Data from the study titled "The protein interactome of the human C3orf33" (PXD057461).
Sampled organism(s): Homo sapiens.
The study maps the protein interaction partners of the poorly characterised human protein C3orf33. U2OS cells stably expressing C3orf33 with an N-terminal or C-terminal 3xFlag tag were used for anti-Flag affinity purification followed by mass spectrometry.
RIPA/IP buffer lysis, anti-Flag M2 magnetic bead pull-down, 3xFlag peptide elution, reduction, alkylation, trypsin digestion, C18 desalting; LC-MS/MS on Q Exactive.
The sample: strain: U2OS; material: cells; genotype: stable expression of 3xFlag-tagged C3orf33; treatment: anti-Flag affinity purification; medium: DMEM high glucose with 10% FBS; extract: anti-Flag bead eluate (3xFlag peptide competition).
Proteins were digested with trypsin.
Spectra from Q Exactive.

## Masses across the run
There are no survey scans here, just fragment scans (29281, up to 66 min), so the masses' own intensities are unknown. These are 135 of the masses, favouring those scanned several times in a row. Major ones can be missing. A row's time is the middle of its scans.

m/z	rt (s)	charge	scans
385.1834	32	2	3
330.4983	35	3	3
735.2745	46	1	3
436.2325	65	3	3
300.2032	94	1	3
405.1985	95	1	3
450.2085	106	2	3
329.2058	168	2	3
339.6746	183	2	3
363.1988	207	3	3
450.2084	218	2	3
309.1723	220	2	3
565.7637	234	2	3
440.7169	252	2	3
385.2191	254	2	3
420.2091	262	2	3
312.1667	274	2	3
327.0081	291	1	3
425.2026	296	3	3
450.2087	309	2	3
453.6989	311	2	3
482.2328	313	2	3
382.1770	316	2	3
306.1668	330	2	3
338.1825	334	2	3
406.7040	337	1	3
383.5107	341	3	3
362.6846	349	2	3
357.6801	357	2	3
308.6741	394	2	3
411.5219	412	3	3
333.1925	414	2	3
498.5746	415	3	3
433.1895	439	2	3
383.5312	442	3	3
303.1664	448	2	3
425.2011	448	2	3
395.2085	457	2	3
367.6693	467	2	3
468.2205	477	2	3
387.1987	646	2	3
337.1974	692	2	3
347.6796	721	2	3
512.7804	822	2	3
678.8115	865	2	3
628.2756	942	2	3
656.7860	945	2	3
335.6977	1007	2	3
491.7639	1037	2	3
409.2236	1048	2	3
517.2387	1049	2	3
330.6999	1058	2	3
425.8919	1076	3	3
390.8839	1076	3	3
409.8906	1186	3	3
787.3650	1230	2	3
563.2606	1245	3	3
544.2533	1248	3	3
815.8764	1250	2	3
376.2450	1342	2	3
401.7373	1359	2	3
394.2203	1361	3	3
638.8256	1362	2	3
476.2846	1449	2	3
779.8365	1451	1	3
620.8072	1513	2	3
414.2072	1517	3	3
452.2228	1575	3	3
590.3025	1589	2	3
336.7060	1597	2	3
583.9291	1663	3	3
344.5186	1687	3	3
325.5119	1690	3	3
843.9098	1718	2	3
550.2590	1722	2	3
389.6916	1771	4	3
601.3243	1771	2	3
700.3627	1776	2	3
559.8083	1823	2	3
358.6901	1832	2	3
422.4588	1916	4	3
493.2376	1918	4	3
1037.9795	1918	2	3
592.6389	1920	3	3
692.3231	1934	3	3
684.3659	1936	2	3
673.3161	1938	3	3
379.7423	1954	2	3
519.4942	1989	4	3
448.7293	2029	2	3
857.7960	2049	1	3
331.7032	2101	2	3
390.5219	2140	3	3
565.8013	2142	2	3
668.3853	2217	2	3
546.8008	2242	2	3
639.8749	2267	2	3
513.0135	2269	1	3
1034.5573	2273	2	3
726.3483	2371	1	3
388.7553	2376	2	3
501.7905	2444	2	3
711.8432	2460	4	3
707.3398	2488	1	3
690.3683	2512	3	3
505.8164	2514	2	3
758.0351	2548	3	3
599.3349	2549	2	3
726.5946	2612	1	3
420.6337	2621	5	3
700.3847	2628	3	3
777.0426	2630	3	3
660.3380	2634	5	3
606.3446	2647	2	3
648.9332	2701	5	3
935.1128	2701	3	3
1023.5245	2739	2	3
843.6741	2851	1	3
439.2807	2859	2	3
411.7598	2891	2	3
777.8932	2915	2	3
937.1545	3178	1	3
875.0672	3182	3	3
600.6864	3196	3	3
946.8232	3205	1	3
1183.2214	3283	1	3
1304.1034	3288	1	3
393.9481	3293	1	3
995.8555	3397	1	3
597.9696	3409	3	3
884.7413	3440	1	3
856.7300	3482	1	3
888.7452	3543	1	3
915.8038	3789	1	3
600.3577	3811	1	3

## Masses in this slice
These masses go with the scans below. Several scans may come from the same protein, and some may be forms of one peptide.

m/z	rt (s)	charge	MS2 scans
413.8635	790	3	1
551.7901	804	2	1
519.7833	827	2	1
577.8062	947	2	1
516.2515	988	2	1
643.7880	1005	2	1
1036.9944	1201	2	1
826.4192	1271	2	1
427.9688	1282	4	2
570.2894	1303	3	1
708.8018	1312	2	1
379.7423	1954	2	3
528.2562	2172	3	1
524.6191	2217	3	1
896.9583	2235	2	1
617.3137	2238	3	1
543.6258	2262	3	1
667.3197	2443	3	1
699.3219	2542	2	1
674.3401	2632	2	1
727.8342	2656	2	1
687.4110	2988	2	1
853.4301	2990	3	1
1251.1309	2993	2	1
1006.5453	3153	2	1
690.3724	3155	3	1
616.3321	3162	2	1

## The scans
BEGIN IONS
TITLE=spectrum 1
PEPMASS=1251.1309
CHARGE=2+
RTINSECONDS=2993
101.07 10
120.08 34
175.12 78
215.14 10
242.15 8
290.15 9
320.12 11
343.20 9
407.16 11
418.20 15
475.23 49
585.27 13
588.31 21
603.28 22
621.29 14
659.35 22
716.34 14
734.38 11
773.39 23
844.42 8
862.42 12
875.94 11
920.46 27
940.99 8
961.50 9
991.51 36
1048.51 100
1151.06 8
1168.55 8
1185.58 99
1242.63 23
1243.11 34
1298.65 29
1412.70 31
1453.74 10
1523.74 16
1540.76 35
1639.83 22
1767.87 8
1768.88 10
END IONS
Peak identities:
Q immonium 101.07
F immonium 120.08
y1 175.12
int. TL 215.14
int. LQ 242.15
y2 290.15
int. FGD 320.12
int. TLQ 343.20
int. SFGD 407.16
y4 418.20
y5 475.23
y6 588.31
b6-H2O 603.28
b6 621.29
y7 659.35
b7 734.38
y8 773.39
b8-H2O 844.42
b8 862.42
y17-NH3 2+ 875.94
y9 920.46
y18 2+ 940.99
b9 961.50
y10 991.51
y11 1048.51
y22 2+ 1151.06
y12-NH3 1168.55
y12 1185.58
y13 1298.65
y14 1412.70
b13 1453.74
y15-NH3 1523.74
y15 1540.76
y16 1639.83
y17 1767.87
y17 13C 1768.88
Match: LSFGDTLQVQNIHGAFNALGGADR
Confidence in the match: very strong
Lower-ranked matches: none in contention
From: Endoplasmic reticulum-Golgi intermediate compartment protein 1 (ERGIC1, Q969X5)

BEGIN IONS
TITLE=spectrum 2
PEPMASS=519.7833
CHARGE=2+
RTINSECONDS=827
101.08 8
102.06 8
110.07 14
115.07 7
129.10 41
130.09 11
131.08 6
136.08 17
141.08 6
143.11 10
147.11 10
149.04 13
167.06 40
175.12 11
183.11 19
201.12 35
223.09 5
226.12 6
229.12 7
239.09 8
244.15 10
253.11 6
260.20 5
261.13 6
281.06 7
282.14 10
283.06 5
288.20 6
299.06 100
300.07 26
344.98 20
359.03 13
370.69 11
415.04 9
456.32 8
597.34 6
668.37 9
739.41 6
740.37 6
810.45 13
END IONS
Peak identities:
a1 102.06
H immonium 110.07
y1-H2O 129.10
y1-NH3 130.09
y1 147.11
a2 201.12
b2 229.12
b3-H2O 282.14
y5 597.34
y6 668.37
y7 739.41
y8 810.45
Match: EVAAAAHLEK
Confidence in the match: very strong
Lower-ranked matches: none in contention
From: Phosphoprotein associated with glycosphingolipid-enriched microdomains 1 (PAG1, Q9NWQ8)

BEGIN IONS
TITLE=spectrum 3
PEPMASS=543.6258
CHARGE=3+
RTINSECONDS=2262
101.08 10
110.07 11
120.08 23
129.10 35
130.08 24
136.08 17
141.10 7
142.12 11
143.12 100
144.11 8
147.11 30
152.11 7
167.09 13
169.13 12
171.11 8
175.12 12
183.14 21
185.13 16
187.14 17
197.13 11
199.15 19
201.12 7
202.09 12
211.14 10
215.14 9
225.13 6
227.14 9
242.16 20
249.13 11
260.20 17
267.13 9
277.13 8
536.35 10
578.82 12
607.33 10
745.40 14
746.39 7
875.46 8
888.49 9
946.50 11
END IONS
Peak identities: none
Match: no peptide assigned

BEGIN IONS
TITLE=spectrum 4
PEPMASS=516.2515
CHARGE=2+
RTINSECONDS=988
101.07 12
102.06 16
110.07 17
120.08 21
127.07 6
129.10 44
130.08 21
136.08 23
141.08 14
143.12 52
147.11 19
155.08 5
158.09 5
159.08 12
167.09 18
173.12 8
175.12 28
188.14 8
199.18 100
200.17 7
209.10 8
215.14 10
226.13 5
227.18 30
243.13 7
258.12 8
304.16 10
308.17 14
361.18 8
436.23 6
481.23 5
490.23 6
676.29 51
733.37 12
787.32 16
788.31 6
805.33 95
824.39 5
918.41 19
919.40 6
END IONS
Peak identities:
E immonium 102.06
y1-NH3 158.09
y1 175.12
a2 199.18
int. LE-CO 215.14
b2 227.18
int. LE 243.13
y2 361.18
y3 490.23
y5 676.29
y6-H2O 787.32
y6-NH3 788.31
y6 805.33
y7 918.41
Match: LLEGEEE[+57.0215]R
Confidence in the match: weak
Lower-ranked matches: LLEGEE[+57.0215]ER (very weak)
From: Lamin-B1 (LMNB1, P20700) (or a close relative), if the peptide is right

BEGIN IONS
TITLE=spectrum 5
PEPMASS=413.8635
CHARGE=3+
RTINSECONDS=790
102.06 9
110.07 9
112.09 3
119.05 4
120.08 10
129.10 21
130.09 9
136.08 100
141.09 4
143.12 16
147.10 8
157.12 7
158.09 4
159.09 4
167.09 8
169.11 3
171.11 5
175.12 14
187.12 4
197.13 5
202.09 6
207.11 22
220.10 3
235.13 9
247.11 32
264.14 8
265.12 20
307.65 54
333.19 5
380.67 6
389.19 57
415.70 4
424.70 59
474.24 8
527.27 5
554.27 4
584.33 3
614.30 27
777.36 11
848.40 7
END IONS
Peak identities:
a1 102.06
H immonium 110.07
R-NH3 immonium 112.09
Y immonium 136.08
y1-NH3 158.09
int. VA 171.11
y1 175.12
y4 2+ 264.14
a2 265.12
y5 2+ 307.65
y3 333.19
y6-NH3 2+ 380.67
y6 2+ 389.19
y7-H2O 2+ 415.70
y7 2+ 424.70
y8 2+ 474.24
y4 527.27
y5 614.30
y6 777.36
y7 848.40
Match: EYVAYSH[+57.0215]TGR
Confidence in the match: strong
Lower-ranked matches: none in contention
From: Endoplasmic reticulum-Golgi intermediate compartment protein 1 (ERGIC1, Q969X5)

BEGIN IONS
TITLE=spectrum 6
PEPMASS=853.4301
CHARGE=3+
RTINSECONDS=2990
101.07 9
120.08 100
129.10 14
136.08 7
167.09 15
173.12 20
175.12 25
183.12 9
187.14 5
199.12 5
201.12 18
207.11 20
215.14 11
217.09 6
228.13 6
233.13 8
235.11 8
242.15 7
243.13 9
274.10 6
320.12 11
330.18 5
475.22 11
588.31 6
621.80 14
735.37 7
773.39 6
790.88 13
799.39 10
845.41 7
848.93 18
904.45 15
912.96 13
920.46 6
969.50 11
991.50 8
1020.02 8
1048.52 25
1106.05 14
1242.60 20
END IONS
Compared with scan 1, the neutral mass is about 57.02 Da heavier. Shared peaks include scan 1's y1, y5, y6, y8, y9, y10 and y11. Moved by the same mass, divided by the ion's charge: that scan's y12 to 1242.60, y18 2+ to 969.50.
Peak identities:
F immonium 120.08
y1 175.12
int. TL-CO 187.14
b2 201.12
int. SF-CO 207.11
int. TL 215.14
int. SF 235.11
int. GDT 274.10
int. FGD 320.12
y7 2+ 330.18
y5 475.22
y6 588.31
y12 2+ 621.80
y14 2+ 735.37
y8 773.39
y15-NH3 2+ 790.88
y15 2+ 799.39
b8-NH3 845.41
y16 2+ 848.93
y17-NH3 2+ 904.45
y17 2+ 912.96
y9 920.46
y18 2+ 969.50
y10 991.50
y19 2+ 1020.02
y11 1048.52
y21 2+ 1106.05
y12 1242.60
Match: LSFGDTLQVQNIH[+57.0215]GAFNALGGADR
Confidence in the match: strong
Lower-ranked matches: none in contention
From: Endoplasmic reticulum-Golgi intermediate compartment protein 1 (ERGIC1, Q969X5)

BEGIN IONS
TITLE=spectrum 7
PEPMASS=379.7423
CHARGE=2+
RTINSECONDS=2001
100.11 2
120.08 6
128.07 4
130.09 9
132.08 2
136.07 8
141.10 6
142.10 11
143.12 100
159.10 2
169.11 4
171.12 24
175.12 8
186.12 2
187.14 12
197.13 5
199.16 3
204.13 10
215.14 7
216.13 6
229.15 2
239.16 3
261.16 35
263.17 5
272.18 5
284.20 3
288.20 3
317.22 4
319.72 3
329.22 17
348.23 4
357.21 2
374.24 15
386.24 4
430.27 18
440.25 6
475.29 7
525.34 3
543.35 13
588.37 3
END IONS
Peak identities:
y1-NH3 130.09
a2 143.12
int. LT-CO 187.14
int. LT 215.14
y2 261.16
b3 284.20
y3-NH3 357.21
y3 374.24
y4 475.29
y5 588.37
Match: LGLTLNK
Confidence in the match: strong
Lower-ranked matches: none in contention
From: Leucine-rich repeat-containing protein 27 (LRRC27, Q9C0I9)

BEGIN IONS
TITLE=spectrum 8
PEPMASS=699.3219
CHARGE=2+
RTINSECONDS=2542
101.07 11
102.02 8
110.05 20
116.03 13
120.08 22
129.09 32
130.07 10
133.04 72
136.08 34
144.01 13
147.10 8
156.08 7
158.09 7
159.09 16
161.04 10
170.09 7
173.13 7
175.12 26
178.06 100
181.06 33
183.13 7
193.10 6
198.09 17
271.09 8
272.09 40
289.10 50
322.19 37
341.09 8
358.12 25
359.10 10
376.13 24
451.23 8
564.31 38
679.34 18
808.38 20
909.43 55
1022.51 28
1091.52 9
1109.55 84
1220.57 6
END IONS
Peak identities:
Q immonium 101.07
F immonium 120.08
a1 133.04
y1-NH3 158.09
y1 175.12
b2-H2O 271.09
b2 289.10
y2 322.19
b3-H2O 358.12
b3-NH3 359.10
b3 376.13
y3 451.23
y4 564.31
y5 679.34
y6 808.38
y7 909.43
y8 1022.51
y9-H2O 1091.52
y9 1109.55
y10-NH3 1220.57
Match: C[+57.0215]QSLTEDLEFR
Confidence in the match: very strong
Lower-ranked matches: none in contention
From: Lamin-B1 (LMNB1, P20700)

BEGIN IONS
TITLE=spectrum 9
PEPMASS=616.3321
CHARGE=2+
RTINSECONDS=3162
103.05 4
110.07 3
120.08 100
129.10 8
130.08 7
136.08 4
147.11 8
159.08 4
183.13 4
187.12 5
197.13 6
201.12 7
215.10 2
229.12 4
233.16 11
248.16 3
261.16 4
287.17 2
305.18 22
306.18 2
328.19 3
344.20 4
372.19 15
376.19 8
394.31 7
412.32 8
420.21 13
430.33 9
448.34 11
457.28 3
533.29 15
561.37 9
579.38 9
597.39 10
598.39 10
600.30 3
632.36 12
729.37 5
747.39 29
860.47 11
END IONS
Peak identities:
F immonium 120.08
y1-H2O 129.10
y1 147.11
a2 197.13
int. LD-CO 201.12
int. DV 215.10
int. LD 229.12
int. LF-CO 233.16
y2 248.16
int. LF 261.16
y3-H2O 287.17
y3 305.18
int. LDV 328.19
a3 344.20
b3 372.19
int. FLD 376.19
y4 420.21
y5 533.29
b5 600.30
y6 632.36
y7 747.39
y8 860.47
Match: [-17.0265]-QLFLDVLDGTK
Confidence in the match: very strong
Lower-ranked matches: none in contention
From: Nucleoporin NUP188 (NUP188, Q5SRE5)

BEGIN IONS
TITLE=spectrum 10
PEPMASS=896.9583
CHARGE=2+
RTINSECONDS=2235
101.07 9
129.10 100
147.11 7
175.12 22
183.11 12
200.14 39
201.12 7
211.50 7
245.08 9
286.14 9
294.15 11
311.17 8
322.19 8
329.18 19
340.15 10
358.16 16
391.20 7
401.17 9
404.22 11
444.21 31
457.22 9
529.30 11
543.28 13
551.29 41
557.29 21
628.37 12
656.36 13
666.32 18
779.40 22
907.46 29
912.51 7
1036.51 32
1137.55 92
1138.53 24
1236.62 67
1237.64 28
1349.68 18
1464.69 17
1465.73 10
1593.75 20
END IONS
Peak identities:
Q immonium 101.07
y1 175.12
b2-NH3 183.11
b2 200.14
int. VT 201.12
int. ED 245.08
b3 329.18
int. EDI-H2O 340.15
int. EDI 358.16
y4 404.22
b4 444.21
a5 529.30
y5 551.29
b5 557.29
a6 628.37
b6 656.36
y6 666.32
y7 779.40
y8 907.46
y9 1036.51
y10 1137.55
y11 1236.62
Match: AKEDIVTEQIDFSAAR
Confidence in the match: very strong
Lower-ranked matches: none in contention
From: PALM2-AKAP2 fusion protein (PALM2AKAP2, Q9Y2D5)

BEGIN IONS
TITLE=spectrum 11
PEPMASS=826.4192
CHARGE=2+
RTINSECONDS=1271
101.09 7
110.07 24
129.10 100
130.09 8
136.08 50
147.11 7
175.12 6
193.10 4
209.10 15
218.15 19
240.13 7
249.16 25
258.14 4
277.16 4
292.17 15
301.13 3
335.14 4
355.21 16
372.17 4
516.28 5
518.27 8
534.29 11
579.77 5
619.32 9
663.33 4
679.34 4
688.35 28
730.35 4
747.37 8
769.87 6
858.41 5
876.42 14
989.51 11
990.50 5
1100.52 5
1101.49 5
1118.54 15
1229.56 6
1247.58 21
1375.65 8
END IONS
Peak identities:
H immonium 110.07
y1-H2O 129.10
Y immonium 136.08
y1 147.11
int. HA 209.10
y2 218.15
int. KE-H2O 240.13
a2 249.16
int. KE 258.14
b2 277.16
int. YK 292.17
int. YH 301.13
y3 355.21
int. EEL 372.17
b4-H2O 516.28
y4 518.27
b4 534.29
y5 619.32
b5 663.33
y11-H2O 2+ 679.34
y11 2+ 688.35
y6-NH3 730.35
y6 747.37
y12 2+ 769.87
y7-H2O 858.41
y7 876.42
y8 989.51
y9 1118.54
y10-H2O 1229.56
y10 1247.58
Match: LYKEELEQTYHAK
Confidence in the match: very strong
Lower-ranked matches: none in contention
From: Lamin-B1 (LMNB1, P20700)

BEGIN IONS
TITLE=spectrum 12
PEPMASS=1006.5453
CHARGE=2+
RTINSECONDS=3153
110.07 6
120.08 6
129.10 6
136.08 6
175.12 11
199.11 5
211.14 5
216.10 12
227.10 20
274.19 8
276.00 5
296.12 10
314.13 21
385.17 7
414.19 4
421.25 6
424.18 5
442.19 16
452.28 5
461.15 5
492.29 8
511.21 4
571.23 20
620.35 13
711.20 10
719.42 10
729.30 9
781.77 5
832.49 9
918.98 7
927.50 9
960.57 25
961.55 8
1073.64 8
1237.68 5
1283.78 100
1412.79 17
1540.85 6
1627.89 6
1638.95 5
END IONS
Peak identities:
F immonium 120.08
y1 175.12
int. PE-CO 199.11
int. PL 211.14
int. SQ 216.10
int. PE 227.10
y2 274.19
int. SPE-H2O 296.12
int. SPE 314.13
b4 385.17
y3 421.25
int. PESQ 442.19
int. PLIQ 452.28
y4 492.29
int. PESQE 571.23
y5 620.35
y6 719.42
b7 729.30
y7 832.49
y16-NH3 2+ 918.98
y16 2+ 927.50
y8 960.57
y9 1073.64
y11 1283.78
y12 1412.79
y13 1540.85
y14 1627.89
Match: ASPESQEPLIQLVQAFVR
Confidence in the match: very strong
Lower-ranked matches: none in contention
From: Nucleoporin NUP188 (NUP188, Q5SRE5)

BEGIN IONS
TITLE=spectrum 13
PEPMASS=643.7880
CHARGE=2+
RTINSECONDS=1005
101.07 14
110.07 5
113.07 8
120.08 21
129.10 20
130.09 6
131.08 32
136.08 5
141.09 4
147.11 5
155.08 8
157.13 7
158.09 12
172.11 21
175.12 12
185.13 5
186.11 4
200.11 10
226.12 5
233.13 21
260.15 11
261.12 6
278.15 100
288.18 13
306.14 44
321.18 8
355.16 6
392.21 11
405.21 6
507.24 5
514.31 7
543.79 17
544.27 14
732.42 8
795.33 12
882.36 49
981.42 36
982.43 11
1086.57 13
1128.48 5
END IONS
Peak identities:
F immonium 120.08
a1 131.08
y1 147.11
a2 278.15
b2 306.14
y3 321.18
y4 392.21
b3 405.21
y5 507.24
y8 795.33
y9 882.36
y10 981.42
y11 1128.48
Match: [+57.0215]-TFVSGAC[+57.0215]DASSK
Confidence in the match: moderate
Lower-ranked matches: none in contention
From: Guanine nucleotide-binding protein subunit beta-4 (GNB4, Q9HAV0), if the peptide is right

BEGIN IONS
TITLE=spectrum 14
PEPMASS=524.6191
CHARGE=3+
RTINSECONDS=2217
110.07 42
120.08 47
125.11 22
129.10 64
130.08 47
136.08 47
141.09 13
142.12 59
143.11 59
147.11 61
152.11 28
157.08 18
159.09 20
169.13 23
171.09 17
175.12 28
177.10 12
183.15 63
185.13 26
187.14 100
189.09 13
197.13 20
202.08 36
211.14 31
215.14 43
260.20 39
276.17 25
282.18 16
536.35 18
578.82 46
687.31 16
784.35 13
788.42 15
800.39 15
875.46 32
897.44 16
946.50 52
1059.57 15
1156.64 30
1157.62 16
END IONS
Peak identities:
H immonium 110.07
y1-H2O 129.10
Y immonium 136.08
y1 147.11
b2-H2O 197.13
b2 215.14
y2 260.20
int. PLA 282.18
y4 536.35
y10 2+ 578.82
y6 788.42
y7 875.46
y8 946.50
y10 1156.64
Match: LTSNPLASHDYILK
Confidence in the match: very strong
Lower-ranked matches: none in contention
From: Endoplasmic reticulum-Golgi intermediate compartment protein 1 (ERGIC1, Q969X5)

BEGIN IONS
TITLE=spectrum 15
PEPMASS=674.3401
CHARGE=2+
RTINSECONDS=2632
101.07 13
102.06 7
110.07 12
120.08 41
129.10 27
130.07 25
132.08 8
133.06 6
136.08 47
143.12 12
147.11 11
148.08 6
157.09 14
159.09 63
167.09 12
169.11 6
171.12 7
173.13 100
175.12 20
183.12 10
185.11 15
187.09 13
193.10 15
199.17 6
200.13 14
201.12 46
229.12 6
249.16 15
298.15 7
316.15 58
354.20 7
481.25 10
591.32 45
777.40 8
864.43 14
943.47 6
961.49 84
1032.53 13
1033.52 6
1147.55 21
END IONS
Peak identities:
Y immonium 136.08
W immonium 159.09
a2 173.13
y1 175.12
b2 201.12
int. LD 229.12
b3 316.15
y8 2+ 481.25
y5 591.32
y6 777.40
y7 864.43
y8-H2O 943.47
y8 961.49
y9 1032.53
y10 1147.55
Match: SLDAPSWPGVYR
Confidence in the match: very strong
Lower-ranked matches: none in contention
From: Nucleoporin NUP188 (NUP188, Q5SRE5)

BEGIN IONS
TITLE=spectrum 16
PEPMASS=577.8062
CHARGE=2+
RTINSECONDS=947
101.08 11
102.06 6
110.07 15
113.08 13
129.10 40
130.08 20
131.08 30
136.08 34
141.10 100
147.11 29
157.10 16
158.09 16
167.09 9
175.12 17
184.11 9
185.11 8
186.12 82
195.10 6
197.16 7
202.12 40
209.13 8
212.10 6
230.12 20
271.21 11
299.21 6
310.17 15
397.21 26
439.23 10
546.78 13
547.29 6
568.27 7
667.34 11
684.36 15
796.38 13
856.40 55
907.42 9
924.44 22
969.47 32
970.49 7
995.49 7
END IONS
Peak identities:
Y immonium 136.08
y1 147.11
b1 186.12
a2 271.21
b2 299.21
y3 397.21
y6 684.36
y8 856.40
Match: [+57.0215]-KIGDTSVSYK
Confidence in the match: moderate
Lower-ranked matches: K[+57.0215]IGDTSVSYK (very weak)
From: Lamin-B1 (LMNB1, P20700)

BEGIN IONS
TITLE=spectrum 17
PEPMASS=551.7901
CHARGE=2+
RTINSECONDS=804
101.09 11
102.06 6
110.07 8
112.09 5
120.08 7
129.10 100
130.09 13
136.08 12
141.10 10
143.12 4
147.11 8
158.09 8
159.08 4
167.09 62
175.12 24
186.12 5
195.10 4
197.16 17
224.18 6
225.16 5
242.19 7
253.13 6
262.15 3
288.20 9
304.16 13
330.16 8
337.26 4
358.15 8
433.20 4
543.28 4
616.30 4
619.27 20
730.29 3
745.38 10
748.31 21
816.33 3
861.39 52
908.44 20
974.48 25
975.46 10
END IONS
Peak identities:
R-NH3 immonium 112.09
y1-NH3 158.09
y1 175.12
b2-H2O 224.18
b2-NH3 225.16
b2 242.19
y2 304.16
b3-H2O 337.26
y3 433.20
prec-NH3 2+ 543.28
y5 619.27
y6-H2O 730.29
y6 748.31
y7 861.39
y8 974.48
Match: KLLEGEEER
Confidence in the match: very strong
Lower-ranked matches: none in contention
From: Lamin-B1 (LMNB1, P20700) (or a close relative)

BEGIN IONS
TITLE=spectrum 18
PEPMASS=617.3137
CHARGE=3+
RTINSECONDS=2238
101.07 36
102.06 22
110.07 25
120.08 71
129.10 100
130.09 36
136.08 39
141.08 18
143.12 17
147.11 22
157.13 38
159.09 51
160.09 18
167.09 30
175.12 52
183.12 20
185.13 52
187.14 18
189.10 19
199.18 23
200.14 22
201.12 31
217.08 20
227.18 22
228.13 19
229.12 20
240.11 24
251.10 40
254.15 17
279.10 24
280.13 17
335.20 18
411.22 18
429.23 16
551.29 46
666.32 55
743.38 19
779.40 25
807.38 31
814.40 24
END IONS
Peak identities:
Q immonium 101.07
E immonium 102.06
F immonium 120.08
y1 175.12
b2 200.14
int. DIVT 429.23
y5 551.29
y6 666.32
y7 779.40
Match: AKEDIVTE[+57.0215]QIDFSAAR
Confidence in the match: very weak
Lower-ranked matches: AKE[+57.0215]DIVTEQIDFSAAR (very weak); AKED[+57.0215]IVTEQIDFSAAR (very weak)
From: PALM2-AKAP2 fusion protein (PALM2AKAP2, Q9Y2D5), if the peptide is right

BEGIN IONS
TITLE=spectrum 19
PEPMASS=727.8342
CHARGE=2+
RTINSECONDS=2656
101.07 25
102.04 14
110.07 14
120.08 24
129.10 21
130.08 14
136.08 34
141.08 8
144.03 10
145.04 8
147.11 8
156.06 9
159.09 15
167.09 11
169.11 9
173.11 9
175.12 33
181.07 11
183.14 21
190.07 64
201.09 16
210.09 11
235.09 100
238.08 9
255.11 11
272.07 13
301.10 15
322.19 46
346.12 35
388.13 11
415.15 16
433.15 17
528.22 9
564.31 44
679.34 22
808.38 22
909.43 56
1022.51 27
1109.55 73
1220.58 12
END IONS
Against scan 8, the neutral mass is about 57.02 Da heavier. Recurring here: that scan's y1, y2, y4, y5, y6, y7, y8 and y9. Shifted by that mass: that scan's b2 to 346.12, b3 to 433.15.
Peak identities:
F immonium 120.08
y1 175.12
a1 190.07
y2 322.19
b2 346.12
b3 433.15
b4-H2O 528.22
y4 564.31
y5 679.34
y6 808.38
y7 909.43
y8 1022.51
y9 1109.55
y10-NH3 1220.58
Match: [+57.0215]-C[+57.0215]QSLTEDLEFR
Confidence in the match: moderate
Lower-ranked matches: none in contention
From: Lamin-B1 (LMNB1, P20700), if the peptide is right

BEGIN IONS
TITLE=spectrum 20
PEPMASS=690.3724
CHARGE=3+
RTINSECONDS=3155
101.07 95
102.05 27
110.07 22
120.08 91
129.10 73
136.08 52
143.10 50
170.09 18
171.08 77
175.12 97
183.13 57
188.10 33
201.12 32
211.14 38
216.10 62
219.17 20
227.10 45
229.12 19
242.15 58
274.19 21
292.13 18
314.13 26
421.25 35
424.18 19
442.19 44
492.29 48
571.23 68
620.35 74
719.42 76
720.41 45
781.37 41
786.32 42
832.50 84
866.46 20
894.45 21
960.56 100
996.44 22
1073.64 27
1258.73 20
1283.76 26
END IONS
Compared with scan 12, the neutral mass is about 57.02 Da heavier. The peaks in common include that scan's y3, y4, y5, y6, y7, y8, y9 and y11. Shifted by that mass: that scan's b4 to 442.19, b7 to 786.32.
Peak identities:
a1 101.07
E immonium 102.05
F immonium 120.08
y1 175.12
a2 188.10
int. PL 211.14
b2 216.10
int. PE 227.10
int. IQ 242.15
y2 274.19
int. SPE 314.13
y3 421.25
b4-H2O 424.18
b4 442.19
y4 492.29
int. PESQE 571.23
y5 620.35
y6 719.42
b7 786.32
y7 832.50
y8 960.56
y9 1073.64
y11 1283.76
Match: [+57.0215]-ASPESQEPLIQLVQAFVR
Confidence in the match: moderate
Lower-ranked matches: none in contention
From: Nucleoporin NUP188 (NUP188, Q5SRE5), if the peptide is right

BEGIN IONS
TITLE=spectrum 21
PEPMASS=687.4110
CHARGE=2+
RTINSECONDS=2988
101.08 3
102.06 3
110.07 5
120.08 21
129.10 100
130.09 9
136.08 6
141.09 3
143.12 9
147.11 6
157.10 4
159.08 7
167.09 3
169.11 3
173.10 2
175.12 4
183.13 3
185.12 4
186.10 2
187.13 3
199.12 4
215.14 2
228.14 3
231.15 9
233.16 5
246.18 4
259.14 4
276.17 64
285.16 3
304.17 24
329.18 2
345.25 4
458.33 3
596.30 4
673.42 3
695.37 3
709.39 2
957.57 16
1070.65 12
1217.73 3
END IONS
Peak identities:
F immonium 120.08
a1 129.10
y1 147.11
int. TL 215.14
y2 246.18
a2 276.17
int. IGN 285.16
b2 304.17
int. LNT 329.18
y3 345.25
y4 458.33
y6 673.42
y9 957.57
y10 1070.65
y11 1217.73
Match: [+57.0215]-VFIGNLNTLVVK
Confidence in the match: strong
Lower-ranked matches: none in contention
From: Heterogeneous nuclear ribonucleoproteins C1/C2 (HNRNPC, P07910) (or a close relative)

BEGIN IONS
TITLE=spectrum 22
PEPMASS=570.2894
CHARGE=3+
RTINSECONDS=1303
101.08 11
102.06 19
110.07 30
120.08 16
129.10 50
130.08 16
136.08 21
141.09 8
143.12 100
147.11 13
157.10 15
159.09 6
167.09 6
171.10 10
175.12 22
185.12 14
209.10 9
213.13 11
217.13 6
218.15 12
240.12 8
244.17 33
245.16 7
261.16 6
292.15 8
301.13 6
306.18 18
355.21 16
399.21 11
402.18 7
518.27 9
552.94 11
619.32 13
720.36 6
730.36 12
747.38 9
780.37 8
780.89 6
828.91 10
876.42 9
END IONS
Relative to scan 11, this peptide measures about 57.02 Da heavier. Shared peaks include that scan's y2, y3, y4, y5, y6 and y7. Shifted by that mass: that scan's b5 to 720.36.
Peak identities:
H immonium 110.07
y1-NH3 130.08
Y immonium 136.08
a1 143.12
int. HA 209.10
y2 218.15
int. YH 301.13
a2 306.18
y3 355.21
int. TYH 402.18
y4 518.27
y5 619.32
b5 720.36
y6-NH3 730.36
y6 747.38
y7 876.42
Match: [+57.0215]-LYKEELEQTYHAK
Confidence in the match: weak
Lower-ranked matches: LYKE[+57.0215]ELEQTYHAK (very weak); LYKEE[+57.0215]LEQTYHAK (very weak)
From: Lamin-B1 (LMNB1, P20700), if the peptide is right

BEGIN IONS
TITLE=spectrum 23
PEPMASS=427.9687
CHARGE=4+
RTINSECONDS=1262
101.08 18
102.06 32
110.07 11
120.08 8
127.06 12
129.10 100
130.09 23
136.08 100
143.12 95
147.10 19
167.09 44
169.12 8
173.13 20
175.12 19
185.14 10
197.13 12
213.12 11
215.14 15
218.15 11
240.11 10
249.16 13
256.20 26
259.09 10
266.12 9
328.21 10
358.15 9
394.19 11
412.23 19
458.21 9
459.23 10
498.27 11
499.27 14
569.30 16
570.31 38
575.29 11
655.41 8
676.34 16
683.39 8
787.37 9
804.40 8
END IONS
Peak identities:
E immonium 102.06
H immonium 110.07
y1-NH3 130.09
Y immonium 136.08
y2 218.15
a2 249.16
y6-NH3 2+ 394.19
y3 412.23
y7-H2O 2+ 458.21
y4 575.29
y5 676.34
y6-NH3 787.37
y6 804.40
Match: LYKEELEQTYH[+57.0215]AK
Confidence in the match: weak
Lower-ranked matches: none in contention
From: Lamin-B1 (LMNB1, P20700), if the peptide is right

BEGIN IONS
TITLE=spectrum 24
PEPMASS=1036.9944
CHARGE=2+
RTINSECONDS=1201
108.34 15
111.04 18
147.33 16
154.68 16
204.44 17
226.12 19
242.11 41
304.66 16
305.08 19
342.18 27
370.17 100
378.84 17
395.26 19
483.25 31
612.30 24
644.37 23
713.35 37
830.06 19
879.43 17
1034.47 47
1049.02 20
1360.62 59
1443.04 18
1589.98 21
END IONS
Peak identities:
int. PGA 226.12
b2 242.11
a4 342.18
b4 370.17
b5 483.25
b6 612.30
b7 713.35
b9-H2O 879.43
y11 1034.47
y15 1360.62
Match: [+57.0215]-SPGALETPSAAGSQGNTASQGK
Confidence in the match: weak
Lower-ranked matches: none in contention
From: PALM2-AKAP2 fusion protein (PALM2AKAP2, Q9Y2D5), if the peptide is right

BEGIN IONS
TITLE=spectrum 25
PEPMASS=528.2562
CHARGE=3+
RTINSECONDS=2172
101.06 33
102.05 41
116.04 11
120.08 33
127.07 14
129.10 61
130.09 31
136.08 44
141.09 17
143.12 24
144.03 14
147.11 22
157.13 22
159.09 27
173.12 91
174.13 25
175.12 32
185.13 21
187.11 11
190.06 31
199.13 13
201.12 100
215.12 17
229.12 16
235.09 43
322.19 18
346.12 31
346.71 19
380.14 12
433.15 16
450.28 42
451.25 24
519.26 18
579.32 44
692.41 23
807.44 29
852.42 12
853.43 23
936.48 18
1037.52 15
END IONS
Peak identities:
F immonium 120.08
y1 147.11
a1 190.06
b2 346.12
y5 2+ 346.71
b3 433.15
y3 450.28
y8 2+ 519.26
y4 579.32
y5 692.41
y6 807.44
y7 936.48
y8 1037.52
Match: [+57.0215]-C[+57.0215]QSLTEDLEFRK
Confidence in the match: moderate
Lower-ranked matches: none in contention
From: Lamin-B1 (LMNB1, P20700), if the peptide is right

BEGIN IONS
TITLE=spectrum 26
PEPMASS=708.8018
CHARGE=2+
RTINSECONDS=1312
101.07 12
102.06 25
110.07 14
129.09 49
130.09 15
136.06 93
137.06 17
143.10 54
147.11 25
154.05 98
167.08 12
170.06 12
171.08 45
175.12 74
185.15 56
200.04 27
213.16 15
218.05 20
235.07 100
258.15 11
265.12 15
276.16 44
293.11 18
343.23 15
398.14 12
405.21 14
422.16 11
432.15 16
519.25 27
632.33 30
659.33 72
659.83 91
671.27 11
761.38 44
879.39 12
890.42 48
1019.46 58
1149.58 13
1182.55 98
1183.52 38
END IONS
Peak identities:
E immonium 102.06
y1 175.12
b2 235.07
b3 398.14
y3 405.21
int. YEE 422.16
y4 519.25
y5 632.33
y6 761.38
y7 890.42
y8 1019.46
Match: SM[+15.9949]YEEEINETR
Confidence in the match: very strong
Lower-ranked matches: none in contention
From: Lamin-B1 (LMNB1, P20700)

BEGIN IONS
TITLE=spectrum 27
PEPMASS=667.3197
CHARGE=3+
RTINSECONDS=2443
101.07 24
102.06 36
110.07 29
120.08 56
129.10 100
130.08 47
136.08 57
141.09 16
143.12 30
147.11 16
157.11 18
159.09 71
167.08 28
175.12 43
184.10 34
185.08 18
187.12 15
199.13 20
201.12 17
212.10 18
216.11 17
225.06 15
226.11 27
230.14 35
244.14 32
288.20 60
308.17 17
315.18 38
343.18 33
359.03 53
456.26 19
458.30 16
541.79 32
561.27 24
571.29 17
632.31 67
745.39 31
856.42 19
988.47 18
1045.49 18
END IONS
Peak identities:
E immonium 102.06
a1 129.10
W immonium 159.09
y1 175.12
y2-H2O 244.14
a2 315.18
b2 343.18
b3 456.26
y5 561.27
b4 571.29
y6 632.31
y7 745.39
y8-H2O 856.42
y9 988.47
Match: [+57.0215]-VWLDPNETNEIANANSR
Confidence in the match: moderate
Lower-ranked matches: none in contention
From: Large ribosomal subunit protein eL19 (RPL19, P84098), if the peptide is right

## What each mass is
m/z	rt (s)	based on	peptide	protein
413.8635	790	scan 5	EYVAYSH[+57.0215]TGR	ERGIC1
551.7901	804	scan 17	KLLEGEEER	LMNB1 (or a close relative)
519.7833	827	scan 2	EVAAAAHLEK	PAG1
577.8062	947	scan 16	[+57.0215]-KIGDTSVSYK (site uncertain)	LMNB1
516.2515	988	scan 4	LLEGEEE[+57.0215]R (only a guess)	LMNB1 (or a close relative), if the peptide is right
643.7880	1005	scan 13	[+57.0215]-TFVSGAC[+57.0215]DASSK (uncertain)	GNB4, if the peptide is right
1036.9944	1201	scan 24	[+57.0215]-SPGALETPSAAGSQGNTASQGK (only a guess)	PALM2AKAP2, if the peptide is right
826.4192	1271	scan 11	LYKEELEQTYHAK	LMNB1
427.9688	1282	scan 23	LYKEELEQTYH[+57.0215]AK (only a guess)	LMNB1, if the peptide is right
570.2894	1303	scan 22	[+57.0215]-LYKEELEQTYHAK (uncertain)	LMNB1, if the peptide is right
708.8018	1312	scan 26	SM[+15.9949]YEEEINETR	LMNB1
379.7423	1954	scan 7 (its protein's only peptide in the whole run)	LGLTLNK	LRRC27 (rests on one peptide)
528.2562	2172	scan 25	[+57.0215]-C[+57.0215]QSLTEDLEFRK (uncertain)	LMNB1, if the peptide is right
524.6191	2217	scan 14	LTSNPLASHDYILK	ERGIC1
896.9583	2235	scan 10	AKEDIVTEQIDFSAAR	PALM2AKAP2
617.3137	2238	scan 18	AKEDIVTE[+57.0215]QIDFSAAR (only a guess)	PALM2AKAP2, if the peptide is right
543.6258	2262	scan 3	not assigned	-
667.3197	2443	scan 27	[+57.0215]-VWLDPNETNEIANANSR (uncertain)	RPL19, if the peptide is right
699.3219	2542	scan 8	C[+57.0215]QSLTEDLEFR	LMNB1
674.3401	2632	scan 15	SLDAPSWPGVYR	NUP188
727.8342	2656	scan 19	[+57.0215]-C[+57.0215]QSLTEDLEFR (uncertain)	LMNB1, if the peptide is right
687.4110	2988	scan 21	[+57.0215]-VFIGNLNTLVVK	HNRNPC (or a close relative)
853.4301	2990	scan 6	LSFGDTLQVQNIH[+57.0215]GAFNALGGADR	ERGIC1
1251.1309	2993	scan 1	LSFGDTLQVQNIHGAFNALGGADR	ERGIC1
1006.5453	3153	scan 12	ASPESQEPLIQLVQAFVR	NUP188
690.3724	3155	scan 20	[+57.0215]-ASPESQEPLIQLVQAFVR (uncertain)	NUP188, if the peptide is right
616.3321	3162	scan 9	[-17.0265]-QLFLDVLDGTK	NUP188

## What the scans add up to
- Scans 1, 5, 6 and 14: 3 peptides of Endoplasmic reticulum-Golgi intermediate compartment protein 1 (ERGIC1, Q969X5). These scans cover residues 153-190 and 215-224 of its 290 residues.
- Scans 8, 11, 16, 17 and 26: 5 peptides of Lamin-B1 (LMNB1, P20700). These scans cover residues 198-208, 210-220, 259-271, 379-387 and 474-483 of its 586 residues. 1 of the peptides could also come from a close relative. Scans 4, 19, 22, 23 and 25 may belong here too.
- Scans 9, 12 and 15: 3 peptides of Nucleoporin NUP188 (NUP188, Q5SRE5). These scans cover residues 1131-1141, 1387-1398 and 1728-1745 of its 1749 residues. Scan 20 may belong here too.